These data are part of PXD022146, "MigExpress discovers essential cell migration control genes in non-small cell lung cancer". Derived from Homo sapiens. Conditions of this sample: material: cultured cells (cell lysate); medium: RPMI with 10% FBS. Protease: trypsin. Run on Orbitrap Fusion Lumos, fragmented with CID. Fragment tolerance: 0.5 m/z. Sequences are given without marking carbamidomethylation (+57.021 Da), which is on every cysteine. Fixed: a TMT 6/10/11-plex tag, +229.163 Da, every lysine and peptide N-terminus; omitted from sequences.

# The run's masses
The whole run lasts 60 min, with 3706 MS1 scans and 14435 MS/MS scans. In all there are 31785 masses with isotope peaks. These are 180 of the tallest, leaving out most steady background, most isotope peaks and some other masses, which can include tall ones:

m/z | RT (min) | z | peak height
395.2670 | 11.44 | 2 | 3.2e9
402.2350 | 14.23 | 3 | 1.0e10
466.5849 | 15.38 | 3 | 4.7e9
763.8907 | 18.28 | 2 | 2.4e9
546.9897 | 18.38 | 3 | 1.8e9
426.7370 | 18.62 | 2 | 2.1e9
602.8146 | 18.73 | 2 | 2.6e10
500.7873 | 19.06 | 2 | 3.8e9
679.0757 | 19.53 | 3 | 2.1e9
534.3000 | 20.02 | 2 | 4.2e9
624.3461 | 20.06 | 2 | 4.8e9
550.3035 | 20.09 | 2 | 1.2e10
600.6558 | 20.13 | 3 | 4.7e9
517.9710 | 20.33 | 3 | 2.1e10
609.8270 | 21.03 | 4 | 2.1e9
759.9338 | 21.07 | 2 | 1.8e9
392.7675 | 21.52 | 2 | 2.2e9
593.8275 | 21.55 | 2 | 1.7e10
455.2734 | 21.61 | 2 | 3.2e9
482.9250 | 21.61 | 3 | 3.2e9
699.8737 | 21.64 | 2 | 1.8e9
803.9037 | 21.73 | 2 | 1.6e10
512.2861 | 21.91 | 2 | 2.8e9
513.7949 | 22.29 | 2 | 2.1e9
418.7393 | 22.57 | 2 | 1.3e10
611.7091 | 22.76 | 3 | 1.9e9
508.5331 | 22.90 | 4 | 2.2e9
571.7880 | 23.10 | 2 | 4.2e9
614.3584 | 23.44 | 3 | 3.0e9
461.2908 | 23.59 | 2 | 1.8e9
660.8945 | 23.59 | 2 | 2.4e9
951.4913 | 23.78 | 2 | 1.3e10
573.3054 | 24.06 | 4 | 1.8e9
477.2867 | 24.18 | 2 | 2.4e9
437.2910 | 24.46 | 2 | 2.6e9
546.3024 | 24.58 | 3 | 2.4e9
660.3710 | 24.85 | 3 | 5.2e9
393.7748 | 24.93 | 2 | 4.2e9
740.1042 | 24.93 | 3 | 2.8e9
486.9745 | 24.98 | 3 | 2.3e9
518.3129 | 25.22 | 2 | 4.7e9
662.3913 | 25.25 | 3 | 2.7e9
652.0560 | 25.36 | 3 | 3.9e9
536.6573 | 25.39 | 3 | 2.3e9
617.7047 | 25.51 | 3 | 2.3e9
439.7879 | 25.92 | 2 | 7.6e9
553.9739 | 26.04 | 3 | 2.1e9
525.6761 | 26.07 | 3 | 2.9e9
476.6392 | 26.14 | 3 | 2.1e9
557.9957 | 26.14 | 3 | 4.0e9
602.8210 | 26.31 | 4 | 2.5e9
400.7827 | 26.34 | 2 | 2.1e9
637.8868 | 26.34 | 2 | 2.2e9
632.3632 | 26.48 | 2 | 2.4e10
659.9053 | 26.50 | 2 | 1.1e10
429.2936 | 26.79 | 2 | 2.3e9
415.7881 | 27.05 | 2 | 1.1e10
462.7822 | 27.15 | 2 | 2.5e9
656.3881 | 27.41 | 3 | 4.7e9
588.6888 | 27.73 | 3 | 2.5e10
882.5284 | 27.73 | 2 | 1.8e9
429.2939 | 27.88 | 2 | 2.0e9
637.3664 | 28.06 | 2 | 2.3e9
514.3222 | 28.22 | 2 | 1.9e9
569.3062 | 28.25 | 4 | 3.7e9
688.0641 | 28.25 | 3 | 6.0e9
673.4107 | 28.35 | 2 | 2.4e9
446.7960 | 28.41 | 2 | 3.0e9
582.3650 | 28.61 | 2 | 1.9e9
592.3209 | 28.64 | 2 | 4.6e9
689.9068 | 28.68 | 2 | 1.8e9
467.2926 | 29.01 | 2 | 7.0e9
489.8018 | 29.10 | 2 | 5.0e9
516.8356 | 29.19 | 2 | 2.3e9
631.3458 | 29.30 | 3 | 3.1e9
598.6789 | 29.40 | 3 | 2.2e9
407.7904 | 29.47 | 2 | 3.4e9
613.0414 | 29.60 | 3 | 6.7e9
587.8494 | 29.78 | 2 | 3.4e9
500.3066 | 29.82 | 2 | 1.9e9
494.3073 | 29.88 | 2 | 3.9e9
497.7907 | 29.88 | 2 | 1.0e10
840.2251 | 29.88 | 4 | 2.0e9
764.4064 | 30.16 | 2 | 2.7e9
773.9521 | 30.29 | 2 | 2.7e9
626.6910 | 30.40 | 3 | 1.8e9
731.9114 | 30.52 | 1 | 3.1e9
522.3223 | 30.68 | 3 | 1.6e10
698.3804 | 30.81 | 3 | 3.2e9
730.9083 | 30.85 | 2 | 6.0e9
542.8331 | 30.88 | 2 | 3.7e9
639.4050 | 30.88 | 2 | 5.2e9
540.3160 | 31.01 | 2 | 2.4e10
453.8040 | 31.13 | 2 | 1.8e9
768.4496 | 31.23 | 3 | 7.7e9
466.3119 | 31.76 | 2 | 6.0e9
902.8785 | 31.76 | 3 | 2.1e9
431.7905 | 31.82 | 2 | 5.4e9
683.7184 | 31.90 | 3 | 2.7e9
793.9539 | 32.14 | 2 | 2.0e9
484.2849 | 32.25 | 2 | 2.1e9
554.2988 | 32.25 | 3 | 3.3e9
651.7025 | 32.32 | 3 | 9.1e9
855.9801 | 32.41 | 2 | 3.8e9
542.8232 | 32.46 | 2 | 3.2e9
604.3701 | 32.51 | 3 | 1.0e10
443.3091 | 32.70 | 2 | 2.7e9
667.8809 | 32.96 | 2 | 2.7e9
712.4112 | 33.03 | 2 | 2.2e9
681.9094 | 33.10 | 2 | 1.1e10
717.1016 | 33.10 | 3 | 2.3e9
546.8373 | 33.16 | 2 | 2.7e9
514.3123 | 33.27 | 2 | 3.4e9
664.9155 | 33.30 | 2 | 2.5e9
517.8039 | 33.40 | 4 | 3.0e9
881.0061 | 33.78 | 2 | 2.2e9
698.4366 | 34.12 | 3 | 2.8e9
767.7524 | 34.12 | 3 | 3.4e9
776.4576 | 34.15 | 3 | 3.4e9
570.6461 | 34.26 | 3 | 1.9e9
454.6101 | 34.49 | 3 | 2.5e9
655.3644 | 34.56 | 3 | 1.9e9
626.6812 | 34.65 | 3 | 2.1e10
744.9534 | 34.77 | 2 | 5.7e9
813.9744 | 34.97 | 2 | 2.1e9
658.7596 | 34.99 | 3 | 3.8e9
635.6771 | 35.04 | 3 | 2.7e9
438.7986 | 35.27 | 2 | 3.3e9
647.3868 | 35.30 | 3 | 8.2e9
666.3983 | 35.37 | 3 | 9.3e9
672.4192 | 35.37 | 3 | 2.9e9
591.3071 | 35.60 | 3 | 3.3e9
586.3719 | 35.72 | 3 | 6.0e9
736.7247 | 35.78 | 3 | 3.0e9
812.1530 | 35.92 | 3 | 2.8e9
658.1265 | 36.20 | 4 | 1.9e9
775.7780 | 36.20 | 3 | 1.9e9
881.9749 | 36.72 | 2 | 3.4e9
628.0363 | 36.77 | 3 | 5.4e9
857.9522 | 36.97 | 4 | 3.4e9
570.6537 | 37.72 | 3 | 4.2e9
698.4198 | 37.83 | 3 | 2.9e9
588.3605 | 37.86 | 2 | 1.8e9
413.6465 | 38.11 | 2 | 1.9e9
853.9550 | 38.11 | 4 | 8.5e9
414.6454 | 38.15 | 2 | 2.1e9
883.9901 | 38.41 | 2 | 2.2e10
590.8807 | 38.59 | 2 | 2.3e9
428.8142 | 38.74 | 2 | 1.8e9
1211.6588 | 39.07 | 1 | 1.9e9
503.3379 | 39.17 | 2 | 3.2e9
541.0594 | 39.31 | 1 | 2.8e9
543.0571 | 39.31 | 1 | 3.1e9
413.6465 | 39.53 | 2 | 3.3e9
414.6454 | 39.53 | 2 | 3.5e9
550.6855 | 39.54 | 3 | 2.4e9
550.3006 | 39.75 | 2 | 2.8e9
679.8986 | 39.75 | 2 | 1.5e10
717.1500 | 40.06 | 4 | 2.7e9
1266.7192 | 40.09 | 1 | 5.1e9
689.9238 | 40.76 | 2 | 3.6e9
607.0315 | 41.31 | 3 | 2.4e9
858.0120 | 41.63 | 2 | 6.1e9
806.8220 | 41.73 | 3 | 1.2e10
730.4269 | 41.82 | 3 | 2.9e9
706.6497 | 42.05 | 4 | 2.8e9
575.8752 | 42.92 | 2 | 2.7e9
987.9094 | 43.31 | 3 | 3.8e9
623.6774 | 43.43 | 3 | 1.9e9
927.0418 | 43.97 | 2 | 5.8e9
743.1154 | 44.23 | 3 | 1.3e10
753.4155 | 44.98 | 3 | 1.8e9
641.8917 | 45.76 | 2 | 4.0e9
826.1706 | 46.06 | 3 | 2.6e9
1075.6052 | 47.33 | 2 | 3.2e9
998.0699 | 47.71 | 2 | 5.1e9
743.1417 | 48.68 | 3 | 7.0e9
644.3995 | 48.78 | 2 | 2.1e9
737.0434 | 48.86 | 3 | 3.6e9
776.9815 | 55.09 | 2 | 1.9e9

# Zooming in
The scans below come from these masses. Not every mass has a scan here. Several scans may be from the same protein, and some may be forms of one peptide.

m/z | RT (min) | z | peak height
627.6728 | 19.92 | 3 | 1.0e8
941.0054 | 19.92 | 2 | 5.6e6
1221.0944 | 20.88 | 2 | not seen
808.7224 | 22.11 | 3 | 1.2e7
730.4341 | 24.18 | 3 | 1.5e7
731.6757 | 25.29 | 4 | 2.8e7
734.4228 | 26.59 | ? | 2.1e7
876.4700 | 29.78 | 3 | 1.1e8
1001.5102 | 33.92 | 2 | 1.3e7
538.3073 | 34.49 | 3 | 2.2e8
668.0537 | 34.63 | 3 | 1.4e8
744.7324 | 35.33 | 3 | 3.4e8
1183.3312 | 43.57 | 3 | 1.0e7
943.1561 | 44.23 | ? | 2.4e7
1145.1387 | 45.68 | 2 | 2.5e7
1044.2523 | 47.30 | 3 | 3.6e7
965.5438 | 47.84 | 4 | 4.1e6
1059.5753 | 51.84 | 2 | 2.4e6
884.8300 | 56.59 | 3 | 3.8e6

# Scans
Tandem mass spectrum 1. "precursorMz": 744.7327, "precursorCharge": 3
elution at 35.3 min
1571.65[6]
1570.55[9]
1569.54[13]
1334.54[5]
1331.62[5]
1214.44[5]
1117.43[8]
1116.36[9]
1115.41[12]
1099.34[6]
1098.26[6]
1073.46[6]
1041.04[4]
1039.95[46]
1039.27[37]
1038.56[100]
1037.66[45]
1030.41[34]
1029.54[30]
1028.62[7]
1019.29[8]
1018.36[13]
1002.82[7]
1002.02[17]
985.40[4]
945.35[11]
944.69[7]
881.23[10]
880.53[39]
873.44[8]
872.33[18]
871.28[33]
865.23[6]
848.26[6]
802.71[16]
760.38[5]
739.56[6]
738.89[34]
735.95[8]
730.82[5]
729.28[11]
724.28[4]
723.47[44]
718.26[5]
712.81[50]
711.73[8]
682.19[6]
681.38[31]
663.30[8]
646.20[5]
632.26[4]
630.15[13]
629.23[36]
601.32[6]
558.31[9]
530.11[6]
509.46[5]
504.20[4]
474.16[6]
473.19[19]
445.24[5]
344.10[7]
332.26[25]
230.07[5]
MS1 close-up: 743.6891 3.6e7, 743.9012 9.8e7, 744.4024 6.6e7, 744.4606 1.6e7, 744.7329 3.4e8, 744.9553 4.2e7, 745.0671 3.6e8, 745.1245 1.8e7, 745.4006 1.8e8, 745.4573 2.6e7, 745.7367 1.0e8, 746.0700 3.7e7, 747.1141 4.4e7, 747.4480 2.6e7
What each peak is: 663.30: y3 +MKR, 332.26: y3++, 865.23: y5 +SD, 1115.41: y7 +SY, 558.31: y7++, 1214.44: y8 +V, 681.38: y9++ +F, 802.71: y11++ +IE, 880.53: y13++ +GV, 945.35: y14++ +E, 344.10: b1 +N, 473.19: b2 +E, 530.11: b3 +G, 629.23: b4 +V, 871.28: b6 +IE, 1018.36: b7 +F, 1569.54: b12, 1029.54: b14++ +MK, 646.20: y3-NH3, 760.38: y4-H2O, 848.26: y5-NH3, 445.24: a2, 738.89: precursor-H2O+++, 474.16: b2 isotope, 630.15: b4 isotope, 872.33: b6 isotope, 1019.29: b7 isotope, 1116.36: y7 isotope, 1570.55: b12 isotope
Peptide call: NEGVIEFVSYSDMKR
Posterior probability: 0.99

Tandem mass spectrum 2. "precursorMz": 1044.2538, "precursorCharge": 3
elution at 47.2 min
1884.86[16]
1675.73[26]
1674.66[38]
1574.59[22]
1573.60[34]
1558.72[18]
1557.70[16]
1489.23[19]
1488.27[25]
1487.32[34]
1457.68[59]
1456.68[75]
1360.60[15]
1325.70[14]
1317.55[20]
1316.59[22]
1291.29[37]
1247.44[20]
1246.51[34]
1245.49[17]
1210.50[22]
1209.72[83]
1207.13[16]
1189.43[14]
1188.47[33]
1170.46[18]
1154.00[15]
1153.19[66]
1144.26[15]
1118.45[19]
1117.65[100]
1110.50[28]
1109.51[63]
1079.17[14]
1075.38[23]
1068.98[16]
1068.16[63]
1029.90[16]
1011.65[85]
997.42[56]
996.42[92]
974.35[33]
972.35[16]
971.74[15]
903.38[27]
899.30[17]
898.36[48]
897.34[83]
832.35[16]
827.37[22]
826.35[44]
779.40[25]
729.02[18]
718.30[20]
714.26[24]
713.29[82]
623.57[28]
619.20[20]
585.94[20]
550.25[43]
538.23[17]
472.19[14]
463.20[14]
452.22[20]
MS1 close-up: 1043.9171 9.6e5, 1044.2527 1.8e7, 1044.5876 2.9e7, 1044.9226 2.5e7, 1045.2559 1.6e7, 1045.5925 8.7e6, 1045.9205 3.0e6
What each peak is: 463.20: y2 +SK, 550.25: y3 +S, 713.29: y4 +Y, 826.35: y5 +L, 897.34: y6 +A, 996.42: y7 +V, 1109.51: y8 +L, 1246.51: y9 +H, 1456.68: y11 +PL, 729.02: y11++, 1557.70: y12 +T, 779.40: y12++, 972.35: y16++, 1079.17: y18++ +TL, 1207.13: y21++ +NAA, 472.19: b3 +NGA, 619.20: b4 +F, 718.30: b5 +V, 832.35: b6 +N, 903.38: b7 +A, 452.22: b7++, 974.35: b8 +A, 1075.38: b9 +T, 538.23: b9++, 1188.47: b10 +L, 1245.49: b11 +G, 1316.59: b12 +A, 1573.60: b14 +QE, 1674.66: b15 +T, 1884.86: b17 +PL, 1011.65: b18++ +H, 1068.16: b19++ +L, 1117.65: b20++ +V, 1153.19: b21++ +A, 1209.72: b22++ +L, 1291.29: b23++ +Y, 1170.46: b10-H2O, 1325.70: b24-H2O++, 714.26: y4 isotope, 827.37: y5 isotope, 898.36: y6 isotope, 997.42: y7 isotope, 1110.50: y8 isotope, 1189.43: b10 isotope, 1247.44: y9 isotope, 1317.55: b12 isotope, 1457.68: y11 isotope, 1558.72: y12 isotope, 1574.59: b14 isotope, 1675.73: b15 isotope
Peptide call: NGAFVNAATLGAQETPLHLVALYSSK
Posterior probability: 0.99

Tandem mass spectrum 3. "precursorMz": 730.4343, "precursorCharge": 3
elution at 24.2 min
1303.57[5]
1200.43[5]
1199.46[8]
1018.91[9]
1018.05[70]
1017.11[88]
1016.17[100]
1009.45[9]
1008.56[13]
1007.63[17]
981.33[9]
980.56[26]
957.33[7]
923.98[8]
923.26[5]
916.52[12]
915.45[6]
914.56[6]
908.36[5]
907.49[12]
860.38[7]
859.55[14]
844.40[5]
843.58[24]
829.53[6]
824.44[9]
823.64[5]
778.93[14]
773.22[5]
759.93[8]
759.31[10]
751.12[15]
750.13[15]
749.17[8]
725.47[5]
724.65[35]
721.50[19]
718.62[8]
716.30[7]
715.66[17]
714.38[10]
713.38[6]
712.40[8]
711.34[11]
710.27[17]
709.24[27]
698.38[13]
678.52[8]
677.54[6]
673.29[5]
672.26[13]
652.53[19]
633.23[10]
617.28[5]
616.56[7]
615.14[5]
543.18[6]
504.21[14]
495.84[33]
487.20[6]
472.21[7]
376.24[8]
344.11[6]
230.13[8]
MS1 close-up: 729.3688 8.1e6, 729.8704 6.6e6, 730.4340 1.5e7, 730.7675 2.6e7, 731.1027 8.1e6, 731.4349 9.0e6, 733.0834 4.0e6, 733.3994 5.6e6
What each peak is: 376.24: y1 +K, 504.21: y2 +Q, 633.23: y3 +E, 495.84: y4++ +K, 1303.57: y7 +ALE, 652.53: y7++, 709.24: y8++ +I, 759.31: y9++ +T, 824.44: y10++ +E, 859.55: y11++ +A, 344.11: b1 +N, 472.21: b2 +Q, 543.18: b3 +A, 672.26: b4 +E, 773.22: b5 +T, 957.33: b7 +IA, 1199.46: b9 +LE, 778.93: b10++ +K, 843.58: b11++ +E, 907.49: b12++ +Q, 487.20: y2-NH3, 914.56: y12-H2O++, 724.65: precursor-H2O+++, 673.29: b4 isotope, 1200.43: b9 isotope
Peptide call: NQAETIALEKEQK
Posterior probability: 0.99

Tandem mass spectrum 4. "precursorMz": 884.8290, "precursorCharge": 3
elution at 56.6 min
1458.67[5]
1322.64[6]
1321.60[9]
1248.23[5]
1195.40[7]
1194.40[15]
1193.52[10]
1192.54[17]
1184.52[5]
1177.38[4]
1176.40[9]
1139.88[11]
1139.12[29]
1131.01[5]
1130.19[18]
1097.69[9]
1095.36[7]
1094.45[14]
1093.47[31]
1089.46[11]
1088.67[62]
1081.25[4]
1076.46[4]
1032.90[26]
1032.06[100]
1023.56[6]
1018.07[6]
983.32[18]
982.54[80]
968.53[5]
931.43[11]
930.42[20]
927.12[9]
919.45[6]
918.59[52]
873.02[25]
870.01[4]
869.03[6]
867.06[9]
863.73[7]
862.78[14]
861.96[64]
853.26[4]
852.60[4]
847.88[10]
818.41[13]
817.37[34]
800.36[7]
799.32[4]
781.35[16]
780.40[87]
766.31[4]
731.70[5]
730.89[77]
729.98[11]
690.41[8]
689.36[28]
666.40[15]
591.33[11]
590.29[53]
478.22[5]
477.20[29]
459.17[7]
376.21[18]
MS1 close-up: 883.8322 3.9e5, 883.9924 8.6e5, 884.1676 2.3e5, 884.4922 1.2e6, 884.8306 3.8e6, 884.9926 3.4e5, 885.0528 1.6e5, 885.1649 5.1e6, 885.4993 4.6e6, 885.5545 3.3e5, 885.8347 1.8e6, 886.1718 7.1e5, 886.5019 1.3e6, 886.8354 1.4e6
What each peak is: 376.21: y1 +K, 477.20: y2 +T, 590.29: y3 +L, 689.36: y4 +V, 817.37: y5 +Q, 930.42: y6 +L, 1093.47: y7 +Y, 1192.54: y8 +V, 1321.60: y9 +E, 1458.67: y10 +H, 729.98: y10++, 1097.69: y17++, 1081.25: b8, 1194.40: b9 +L, 666.40: b10++ +H, 730.89: b11++ +E, 861.96: b13++ +VY, 918.59: b14++ +L, 982.54: b15++ +Q, 1032.06: b16++ +V, 1088.67: b17++ +L, 1139.12: b18++ +T, 799.32: y5-H2O, 800.36: y5-NH3, 1076.46: y7-NH3, 1176.40: b9-H2O, 1130.19: b18-H2O++, 780.40: b12++ or b5, 478.22: y2 isotope, 591.33: y3 isotope, 690.41: y4 isotope, 818.41: y5 isotope, 931.43: y6 isotope, 1094.45: y7 isotope, 1177.38: b9-H2O isotope, 1193.52: y8 isotope, 1195.40: b9 isotope, 1322.64: y9 isotope
Peptide call: NDSSFLSTLHEVYLQVLTK
Posterior probability: 0.99

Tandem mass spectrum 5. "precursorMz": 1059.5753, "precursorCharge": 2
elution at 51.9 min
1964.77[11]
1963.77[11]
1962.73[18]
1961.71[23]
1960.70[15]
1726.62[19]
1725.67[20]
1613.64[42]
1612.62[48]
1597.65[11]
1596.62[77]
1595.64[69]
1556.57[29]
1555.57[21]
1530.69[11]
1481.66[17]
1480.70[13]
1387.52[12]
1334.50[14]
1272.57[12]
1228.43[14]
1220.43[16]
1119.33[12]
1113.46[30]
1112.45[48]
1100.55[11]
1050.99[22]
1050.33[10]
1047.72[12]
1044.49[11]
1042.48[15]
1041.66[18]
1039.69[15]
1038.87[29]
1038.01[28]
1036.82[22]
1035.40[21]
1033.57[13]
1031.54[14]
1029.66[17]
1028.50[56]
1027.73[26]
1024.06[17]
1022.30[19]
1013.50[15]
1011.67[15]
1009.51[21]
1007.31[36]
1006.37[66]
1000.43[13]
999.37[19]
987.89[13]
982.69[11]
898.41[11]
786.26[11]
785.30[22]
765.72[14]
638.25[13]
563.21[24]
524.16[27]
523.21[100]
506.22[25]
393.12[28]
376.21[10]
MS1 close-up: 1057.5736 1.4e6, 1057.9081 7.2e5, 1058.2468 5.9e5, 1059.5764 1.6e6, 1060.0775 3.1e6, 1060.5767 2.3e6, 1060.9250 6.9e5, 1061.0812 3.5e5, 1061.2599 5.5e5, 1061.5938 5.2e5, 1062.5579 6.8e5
What each peak is: 376.21: y1 +K, 523.21: y2 +F, 638.25: y3 +D, 785.30: y4 +F, 898.41: y5 +L, 999.37: y6 +T, 1112.45: y7 +L, 1387.52: y9 +CD, 1555.57: y11 +PA, 1612.62: y12 +G, 393.12: b1 +Y, 506.22: b2 +L, 563.21: b3 +G, 1006.37: b7, 1119.33: b8 +L, 1220.43: b9 +T, 1480.70: b11 +LF, 1595.64: b12 +D, 1725.67: y13 or b13-NH3, 1050.33: precursor-H2O++, 524.16: y2 isotope, 786.26: y4 isotope, 1000.43: y6 isotope, 1007.31: b7 isotope, 1113.46: y7 isotope, 1596.62: b12 isotope, 1613.64: y12 isotope
Peptide call: YLGPACDLTLFDFK
Posterior probability: 0.99

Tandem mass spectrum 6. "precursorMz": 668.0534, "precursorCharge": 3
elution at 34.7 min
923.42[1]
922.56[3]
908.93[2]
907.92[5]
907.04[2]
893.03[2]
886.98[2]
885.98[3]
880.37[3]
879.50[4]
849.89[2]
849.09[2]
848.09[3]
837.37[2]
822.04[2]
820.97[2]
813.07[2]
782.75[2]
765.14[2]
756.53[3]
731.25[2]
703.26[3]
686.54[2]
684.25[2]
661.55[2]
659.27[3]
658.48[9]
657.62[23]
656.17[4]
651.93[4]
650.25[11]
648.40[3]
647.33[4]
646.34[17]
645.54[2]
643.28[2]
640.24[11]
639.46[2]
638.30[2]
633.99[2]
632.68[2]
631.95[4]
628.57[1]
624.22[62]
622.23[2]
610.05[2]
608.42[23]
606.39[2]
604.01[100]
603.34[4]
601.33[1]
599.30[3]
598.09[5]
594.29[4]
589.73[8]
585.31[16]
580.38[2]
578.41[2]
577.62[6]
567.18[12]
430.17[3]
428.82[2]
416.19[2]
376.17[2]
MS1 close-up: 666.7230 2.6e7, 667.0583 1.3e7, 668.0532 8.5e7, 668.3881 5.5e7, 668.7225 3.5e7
What each peak is: no assignments
Peptide call: not identified

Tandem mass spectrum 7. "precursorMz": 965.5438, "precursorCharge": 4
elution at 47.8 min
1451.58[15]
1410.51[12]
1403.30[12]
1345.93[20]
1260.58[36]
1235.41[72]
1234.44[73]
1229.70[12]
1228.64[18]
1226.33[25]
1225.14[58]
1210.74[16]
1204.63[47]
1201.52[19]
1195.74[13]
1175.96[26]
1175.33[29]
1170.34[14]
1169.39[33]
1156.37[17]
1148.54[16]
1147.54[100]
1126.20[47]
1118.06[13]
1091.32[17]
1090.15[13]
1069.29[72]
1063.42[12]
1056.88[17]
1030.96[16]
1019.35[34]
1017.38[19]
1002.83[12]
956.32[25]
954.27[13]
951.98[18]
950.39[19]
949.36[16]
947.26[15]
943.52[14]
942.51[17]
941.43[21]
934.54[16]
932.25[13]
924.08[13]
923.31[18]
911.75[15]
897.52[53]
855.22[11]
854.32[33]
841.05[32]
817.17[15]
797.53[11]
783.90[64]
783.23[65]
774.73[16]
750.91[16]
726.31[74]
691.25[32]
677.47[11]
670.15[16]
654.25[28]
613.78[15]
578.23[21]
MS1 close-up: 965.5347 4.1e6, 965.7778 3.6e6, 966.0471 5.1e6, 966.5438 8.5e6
What each peak is: 654.25: y3 +MFK, 1451.58: y8, 726.31: y8++, 783.23: y9++ +N, 1126.20: y13++, 1175.96: y14++ +V, 1225.14: y15++ +V, 817.17: y15+++, 1260.58: y16++ +A, 1345.93: y18++ +GL, 897.52: y18+++, 1403.30: y19++ +D, 578.23: b3 +YNA, 691.25: b4 +L, 854.32: b5 +Y, 941.43: b6 +S, 1169.39: b8 +LD, 1410.51: b11 +GLA, 1090.15: b16++, 1147.54: b17++ +D, 1204.63: b18++ +N, 923.31: b6-H2O, 1195.74: b18-H2O++, 841.05: y16+++ or y10++, 1069.29: b23+++ or y12++, 855.22: b5 isotope, 942.51: b6 isotope, 1170.34: b8 isotope
Peptide call: YNALYSLDGLAVVNVKDNPPMKDMFK
Posterior probability: 0.99

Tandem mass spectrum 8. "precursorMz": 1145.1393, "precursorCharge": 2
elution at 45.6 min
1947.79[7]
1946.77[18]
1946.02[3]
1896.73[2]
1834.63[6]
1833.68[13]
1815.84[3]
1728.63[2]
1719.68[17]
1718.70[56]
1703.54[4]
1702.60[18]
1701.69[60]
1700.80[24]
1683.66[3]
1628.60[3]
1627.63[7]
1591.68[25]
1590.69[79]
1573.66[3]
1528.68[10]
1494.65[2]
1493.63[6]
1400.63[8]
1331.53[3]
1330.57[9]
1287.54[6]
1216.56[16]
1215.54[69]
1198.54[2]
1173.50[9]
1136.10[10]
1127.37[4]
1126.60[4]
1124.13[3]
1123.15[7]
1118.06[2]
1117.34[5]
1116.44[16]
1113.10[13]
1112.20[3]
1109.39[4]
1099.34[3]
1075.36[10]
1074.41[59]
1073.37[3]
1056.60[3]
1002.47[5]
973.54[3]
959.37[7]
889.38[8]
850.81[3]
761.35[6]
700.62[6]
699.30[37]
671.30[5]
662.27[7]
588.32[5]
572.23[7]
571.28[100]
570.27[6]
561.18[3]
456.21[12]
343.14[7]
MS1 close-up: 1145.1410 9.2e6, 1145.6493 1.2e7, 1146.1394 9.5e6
What each peak is: 561.18: y5, 662.27: y6 +T, 761.35: y7 +V, 889.38: y8 +Q, 1002.47: y9 +L, 1116.44: y10 +N, 1215.54: y11 +V, 1330.57: y12 +D, 1493.63: y13 +Y, 1590.69: y14 +P, 1718.70: y15 +Q, 1833.68: y16 +D, 1946.77: y17 +L, 343.14: b1 +I, 456.21: b2 +L, 571.28: b3 +D, 699.30: b4 +Q, 959.37: b6 +PY, 1074.41: b7 +D, 1173.50: b8 +V, 1287.54: b9 +N, 1400.63: b10 +L, 1528.68: b11 +Q, 1627.63: b12 +V, 1815.84: b14 +TS, 1198.54: y11-NH3, 1573.66: y14-NH3, 1701.69: y15-NH3, 850.81: y15-H2O++, 671.30: a4, 1700.80: y15-H2O or a13, 1136.10: precursor-H2O++, 572.23: b3 isotope, 1075.36: b7 isotope, 1117.34: y10 isotope, 1216.56: y11 isotope, 1331.53: y12 isotope, 1494.65: y13 isotope, 1591.68: y14 isotope, 1628.60: b12 isotope, 1702.60: y15-NH3 isotope, 1719.68: y15 isotope, 1834.63: y16 isotope, 1947.79: y17 isotope
Peptide call: ILDQPYDVNLQVTSVLSR
Posterior probability: 0.99

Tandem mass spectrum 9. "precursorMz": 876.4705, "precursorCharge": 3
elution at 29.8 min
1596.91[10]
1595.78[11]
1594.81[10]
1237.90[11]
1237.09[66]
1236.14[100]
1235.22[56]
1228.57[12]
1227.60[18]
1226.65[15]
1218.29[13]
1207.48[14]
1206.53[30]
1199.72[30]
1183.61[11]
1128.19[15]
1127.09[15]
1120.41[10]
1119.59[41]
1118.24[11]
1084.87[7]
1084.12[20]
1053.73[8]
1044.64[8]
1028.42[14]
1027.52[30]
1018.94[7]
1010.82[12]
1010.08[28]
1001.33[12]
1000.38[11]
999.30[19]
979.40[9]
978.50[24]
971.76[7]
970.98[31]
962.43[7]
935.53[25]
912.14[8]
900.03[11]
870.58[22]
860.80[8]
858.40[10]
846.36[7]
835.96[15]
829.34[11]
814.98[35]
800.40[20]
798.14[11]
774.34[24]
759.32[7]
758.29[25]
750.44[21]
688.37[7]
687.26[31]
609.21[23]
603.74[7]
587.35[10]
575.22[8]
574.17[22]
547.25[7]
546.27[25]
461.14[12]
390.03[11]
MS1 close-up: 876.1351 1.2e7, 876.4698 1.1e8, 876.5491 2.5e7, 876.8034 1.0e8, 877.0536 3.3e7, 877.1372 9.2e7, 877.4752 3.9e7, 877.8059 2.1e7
What each peak is: 609.21: y5, 999.30: y9, 800.40: y12++ +NKE, 835.96: y13++ +A, 900.03: y14++ +Q, 935.53: y15++ +A, 970.98: y16++ +A, 1027.52: y17++ +L, 1084.12: y18++ +L, 1119.59: y19++ +A, 390.03: b1 +C, 461.14: b2 +A, 574.17: b3 +L, 687.26: b4 +L, 758.29: b5 +A, 829.34: b6 +A, 750.44: b10++, 814.98: b11++ +E, 858.40: b12++ +S, 1010.08: b15++ +SSE, 1053.73: b16++ +S, 1127.09: b17++ +F, 1183.61: b18++ +I, 1227.60: b19++ +S, 1044.64: b16-H2O++, 546.27: a3, 870.58: precursor-H2O+++, 575.22: b3 isotope, 688.37: b4 isotope, 759.32: b5 isotope, 1000.38: y9 isotope
Peptide call: CALLAAQANKESSSESFISR
Posterior probability: 0.99

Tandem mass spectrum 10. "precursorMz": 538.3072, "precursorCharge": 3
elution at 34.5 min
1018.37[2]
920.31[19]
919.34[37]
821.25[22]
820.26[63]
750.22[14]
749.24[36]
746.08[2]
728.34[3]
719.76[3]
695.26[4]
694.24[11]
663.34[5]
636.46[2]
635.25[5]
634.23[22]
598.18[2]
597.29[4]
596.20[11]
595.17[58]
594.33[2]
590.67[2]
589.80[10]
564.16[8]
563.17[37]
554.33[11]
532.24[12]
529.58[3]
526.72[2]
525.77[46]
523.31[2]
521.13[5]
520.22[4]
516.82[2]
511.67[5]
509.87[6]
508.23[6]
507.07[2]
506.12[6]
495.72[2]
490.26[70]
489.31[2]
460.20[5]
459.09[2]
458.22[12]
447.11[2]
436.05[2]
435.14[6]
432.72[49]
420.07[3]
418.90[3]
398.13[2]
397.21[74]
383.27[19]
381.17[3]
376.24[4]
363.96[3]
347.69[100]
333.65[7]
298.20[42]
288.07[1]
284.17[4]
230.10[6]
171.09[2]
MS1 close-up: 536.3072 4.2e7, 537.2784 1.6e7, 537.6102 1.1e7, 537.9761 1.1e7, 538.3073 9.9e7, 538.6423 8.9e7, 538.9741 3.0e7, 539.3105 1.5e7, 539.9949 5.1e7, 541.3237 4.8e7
What each peak is: 288.07: y2 +LR, 435.14: y3 +F, 506.12: y4 +A, 563.17: y5 +G, 634.23: y6 +A, 749.24: y7 +D, 820.26: y8 +A, 919.34: y9 +V, 460.20: y9++, 1018.37: y10 +V, 509.87: y10++, 458.22: b2 +VE, 595.17: b3 +H, 298.20: b3++, 694.24: b4 +V, 347.69: b4++, 397.21: b5++ +V, 432.72: b6++ +A, 490.26: b7++ +D, 525.77: b8++ +A, 554.33: b9++ +G, 589.80: b10++ +A, 663.34: b11++ +F, 719.76: b12++ +L, 532.24: precursor-H2O+++, 436.05: y3 isotope, 459.09: b2 isotope, 507.07: y4 isotope, 564.16: y5 isotope, 596.20: b3 isotope, 635.25: y6 isotope, 695.26: b4 isotope, 750.22: y7 isotope, 821.25: y8 isotope, 920.31: y9 isotope
Peptide call: VEHVVADAGAFLR
Posterior probability: 0.99

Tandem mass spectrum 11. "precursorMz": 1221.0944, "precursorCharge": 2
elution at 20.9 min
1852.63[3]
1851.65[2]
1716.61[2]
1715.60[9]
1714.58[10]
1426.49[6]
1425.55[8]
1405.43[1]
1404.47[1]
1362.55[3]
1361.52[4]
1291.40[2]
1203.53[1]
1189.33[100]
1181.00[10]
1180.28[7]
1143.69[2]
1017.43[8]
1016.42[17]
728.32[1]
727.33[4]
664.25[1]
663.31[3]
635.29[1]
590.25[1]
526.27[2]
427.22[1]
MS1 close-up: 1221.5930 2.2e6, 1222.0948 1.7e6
What each peak is: 1016.42: y10, 1714.58: y16, 1851.65: y17 +H, 590.25: b3 +NM(ox)V, 727.33: b4 +H, 1425.55: b10, 728.32: b4 isotope, 1017.43: y10 isotope, 1426.49: b10 isotope, 1715.60: y16 isotope, 1852.63: y17 isotope
Peptide call: NM(ox)VHPNVICDGCNGPVVGTR
Posterior probability: 0.90

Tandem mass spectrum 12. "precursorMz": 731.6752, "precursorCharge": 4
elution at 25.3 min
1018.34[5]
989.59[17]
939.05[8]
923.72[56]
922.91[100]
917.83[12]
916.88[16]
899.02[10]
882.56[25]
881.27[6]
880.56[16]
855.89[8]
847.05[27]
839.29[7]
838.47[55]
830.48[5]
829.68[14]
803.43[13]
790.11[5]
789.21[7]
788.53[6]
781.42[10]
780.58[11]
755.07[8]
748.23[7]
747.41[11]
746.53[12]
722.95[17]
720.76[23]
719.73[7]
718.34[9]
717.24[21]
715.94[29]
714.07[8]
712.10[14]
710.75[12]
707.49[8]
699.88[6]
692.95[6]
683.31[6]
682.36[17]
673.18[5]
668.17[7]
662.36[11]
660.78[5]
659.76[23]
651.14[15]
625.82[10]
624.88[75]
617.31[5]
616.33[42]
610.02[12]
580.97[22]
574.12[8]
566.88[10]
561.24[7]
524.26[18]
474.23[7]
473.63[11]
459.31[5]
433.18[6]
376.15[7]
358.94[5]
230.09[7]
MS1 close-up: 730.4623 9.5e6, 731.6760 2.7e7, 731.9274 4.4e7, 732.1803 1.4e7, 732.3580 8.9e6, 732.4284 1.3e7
What each peak is: 376.15: y1 +K, 561.24: y3 +NA, 662.36: y4 +T, 624.88: y7++ +TKQ, 682.36: y8++ +D, 803.43: y10++ +LE, 847.05: y11++ +S, 882.56: y12++ +A, 939.05: y13++ +L, 989.59: y14++ +T, 524.26: b5++, 580.97: b6++ +L, 616.33: b7++ +A, 838.47: b11++, 707.49: b9-H2O++, 829.68: b11-H2O++
Peptide call: EKTETLASLEDTKQTNAK
Posterior probability: 0.99

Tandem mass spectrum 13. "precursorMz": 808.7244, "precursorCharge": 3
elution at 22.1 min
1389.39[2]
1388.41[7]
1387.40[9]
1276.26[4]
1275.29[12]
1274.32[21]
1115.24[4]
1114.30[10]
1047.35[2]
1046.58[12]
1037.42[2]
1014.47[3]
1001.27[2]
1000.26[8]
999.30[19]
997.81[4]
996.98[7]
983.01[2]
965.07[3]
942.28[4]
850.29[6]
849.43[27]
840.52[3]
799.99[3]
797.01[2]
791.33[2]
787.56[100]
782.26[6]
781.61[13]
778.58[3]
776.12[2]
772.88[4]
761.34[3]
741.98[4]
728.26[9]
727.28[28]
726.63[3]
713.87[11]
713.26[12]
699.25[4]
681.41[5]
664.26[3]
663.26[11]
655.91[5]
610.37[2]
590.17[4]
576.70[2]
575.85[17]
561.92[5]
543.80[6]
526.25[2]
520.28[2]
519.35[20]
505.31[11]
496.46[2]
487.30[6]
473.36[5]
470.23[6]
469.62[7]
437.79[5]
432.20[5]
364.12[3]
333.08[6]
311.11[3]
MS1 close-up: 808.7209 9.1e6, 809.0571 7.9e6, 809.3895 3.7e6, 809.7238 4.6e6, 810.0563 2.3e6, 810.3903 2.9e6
Relative to scan 11, the neutral mass is about 17.02 Da lighter. The peaks in common include scan 11's b3 and b4. Moved by the same mass: that scan's y10 to 999.30.
What each peak is: 333.08: y3 +GTR, 432.20: y4 +V, 782.26: y8, 942.28: y9 +C, 999.30: y10 +G, 1114.30: y11 +D, 1274.32: y12 +C, 1387.40: y13 +I, 849.43: y16++ +PNV, 590.17: b3 +NM(ox)V, 727.28: b4 +H, 364.12: b4++, 469.62: b6++ +PN, 1037.42: b7 +V, 519.35: b7++, 575.85: b8++ +I, 713.26: b10++ +CD, 996.98: b16++, 1046.58: b17++ +V, 699.25: a4, 728.26: b4 isotope, 1000.26: y10 isotope, 1115.24: y11 isotope, 1275.29: y12 isotope, 1388.41: y13 isotope
Peptide call: NM(ox)VHPNVICDGCN(-nh3)GPVVGTR
Posterior probability: 0.70

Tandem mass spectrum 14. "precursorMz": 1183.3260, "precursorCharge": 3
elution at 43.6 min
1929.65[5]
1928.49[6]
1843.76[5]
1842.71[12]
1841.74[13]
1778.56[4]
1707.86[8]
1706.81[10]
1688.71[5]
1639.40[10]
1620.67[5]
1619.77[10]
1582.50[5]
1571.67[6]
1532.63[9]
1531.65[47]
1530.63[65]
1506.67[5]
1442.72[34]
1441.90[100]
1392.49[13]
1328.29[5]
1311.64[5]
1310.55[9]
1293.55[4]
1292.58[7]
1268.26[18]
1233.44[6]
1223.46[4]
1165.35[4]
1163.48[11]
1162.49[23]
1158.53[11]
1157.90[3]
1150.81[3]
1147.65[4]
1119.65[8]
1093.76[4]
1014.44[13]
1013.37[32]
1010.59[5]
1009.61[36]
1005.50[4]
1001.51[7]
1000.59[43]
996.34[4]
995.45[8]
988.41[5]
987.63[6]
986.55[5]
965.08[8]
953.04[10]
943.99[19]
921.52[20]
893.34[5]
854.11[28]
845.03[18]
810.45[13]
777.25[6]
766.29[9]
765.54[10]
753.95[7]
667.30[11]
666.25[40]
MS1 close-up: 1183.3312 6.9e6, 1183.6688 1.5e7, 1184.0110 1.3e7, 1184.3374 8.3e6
What each peak is: 666.25: y6, 893.34: y8 +QV, 1162.49: y11 +PTA, 1530.63: y15, 766.29: y15++, 1841.74: y18 +PTL, 921.52: y18++, 965.08: y19++ +S, 1119.65: y22++ +PVL, 1268.26: y25++ +PLS, 1013.37: b7, 1223.46: b9 +PL, 1310.55: b10 +S, 1506.67: b12 +PV, 753.95: b12++, 1619.77: b13 +L, 810.45: b13++, 1706.81: b14 +S, 854.11: b14++, 953.04: b16++ +PT, 1009.61: b17++ +L, 1093.76: b19++ +PA, 1158.53: b20++ +E, 1328.29: b24++, 1392.49: b25++ +Q, 1441.90: b26++ +V, 1639.40: b30++, 995.45: b7-H2O, 845.03: b14-H2O++, 943.99: b16-H2O++, 1000.59: b17-H2O++, 667.30: y6 isotope, 996.34: b7-H2O isotope, 1014.44: b7 isotope, 1163.48: y11 isotope, 1311.64: b10 isotope, 1531.65: y15 isotope, 1620.67: b13 isotope, 1707.86: b14 isotope, 1842.71: y18 isotope
Peptide call: HAPTYTIPLSPVLSPTLPAEAPTAQVPPSLPR
Posterior probability: 0.90

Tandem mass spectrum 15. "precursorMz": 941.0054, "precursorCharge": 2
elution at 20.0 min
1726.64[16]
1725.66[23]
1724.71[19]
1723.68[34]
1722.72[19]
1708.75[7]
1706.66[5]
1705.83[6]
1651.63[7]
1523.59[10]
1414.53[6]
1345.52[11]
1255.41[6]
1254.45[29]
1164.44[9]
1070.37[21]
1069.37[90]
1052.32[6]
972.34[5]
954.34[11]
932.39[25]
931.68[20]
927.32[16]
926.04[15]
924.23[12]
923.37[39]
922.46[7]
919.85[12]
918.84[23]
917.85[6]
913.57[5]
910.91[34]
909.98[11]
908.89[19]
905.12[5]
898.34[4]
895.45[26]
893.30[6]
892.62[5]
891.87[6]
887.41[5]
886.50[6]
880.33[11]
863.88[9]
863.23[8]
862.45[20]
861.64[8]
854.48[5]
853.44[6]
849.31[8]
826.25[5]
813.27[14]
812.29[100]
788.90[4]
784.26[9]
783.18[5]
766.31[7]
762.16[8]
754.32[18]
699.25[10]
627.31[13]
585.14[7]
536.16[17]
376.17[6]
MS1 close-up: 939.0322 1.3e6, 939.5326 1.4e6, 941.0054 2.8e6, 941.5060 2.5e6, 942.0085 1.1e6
What each peak is: 376.17: y1 +K, 536.16: y2 +C, 699.25: y3 +Y, 812.29: y4 +L, 927.32: y5 +D, 1254.45: y8 +PTE, 754.32: y10++ +PR, 627.31: b4, 954.34: b7 +PTE, 1069.37: b8 +D, 1345.52: b10 +LY, 788.90: y11-H2O++, 1052.32: b8-NH3, 1164.44: b9-H2O, 931.68: precursor-H2O++, 813.27: y4 isotope, 1070.37: b8 isotope, 1255.41: y8 isotope
Peptide call: GSPRPTEDLYCK
Posterior probability: 0.99

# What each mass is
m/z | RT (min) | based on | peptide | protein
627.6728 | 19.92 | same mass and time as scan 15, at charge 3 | GSPRPTEDLYCK | LAMA5
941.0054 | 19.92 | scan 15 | GSPRPTEDLYCK | LAMA5
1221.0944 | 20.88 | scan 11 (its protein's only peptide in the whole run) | NM(ox)VHPNVICDGCNGPVVGTR | SQSTM1 (rests on one peptide)
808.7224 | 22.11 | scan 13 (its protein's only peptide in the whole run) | NM(ox)VHPNVICDGCN(-nh3)GPVVGTR (uncertain) | SQSTM1, if the peptide is right (rests on one peptide)
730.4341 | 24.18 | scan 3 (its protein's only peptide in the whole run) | NQAETIALEKEQK | CUX1 (rests on one peptide)
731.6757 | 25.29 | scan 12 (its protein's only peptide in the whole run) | EKTETLASLEDTKQTNAK | CLIP1 (rests on one peptide)
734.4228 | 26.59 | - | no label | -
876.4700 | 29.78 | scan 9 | CALLAAQANKESSSESFISR | ANKFY1
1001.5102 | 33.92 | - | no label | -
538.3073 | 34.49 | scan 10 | VEHVVADAGAFLR | NOB1
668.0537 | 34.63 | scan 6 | no label | -
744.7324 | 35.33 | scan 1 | NEGVIEFVSYSDMKR | SRSF4
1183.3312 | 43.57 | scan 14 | HAPTYTIPLSPVLSPTLPAEAPTAQVPPSLPR | DCP1A
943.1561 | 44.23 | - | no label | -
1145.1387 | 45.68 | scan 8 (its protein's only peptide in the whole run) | ILDQPYDVNLQVTSVLSR | FHIP2A (rests on one peptide)
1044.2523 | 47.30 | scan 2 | NGAFVNAATLGAQETPLHLVALYSSK | ANKFY1
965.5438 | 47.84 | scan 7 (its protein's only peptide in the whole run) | YNALYSLDGLAVVNVKDNPPMKDMFK | EXOC8 (rests on one peptide)
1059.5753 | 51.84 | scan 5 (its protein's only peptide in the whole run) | YLGPACDLTLFDFK | MBD1 (rests on one peptide)
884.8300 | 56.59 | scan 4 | NDSSFLSTLHEVYLQVLTK | DCP1A

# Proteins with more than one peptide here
- Scans 2 and 9: 2 peptides of Rabankyrin-5 (ANKFY1, Q9P2R3). These scans cover residues 34-53 and 311-336 of its 1169 residues.
- Scans 4 and 14: 2 peptides of mRNA-decapping enzyme 1A (DCP1A, Q9NPI6). These scans cover residues 306-337 and 557-575 of its 582 residues.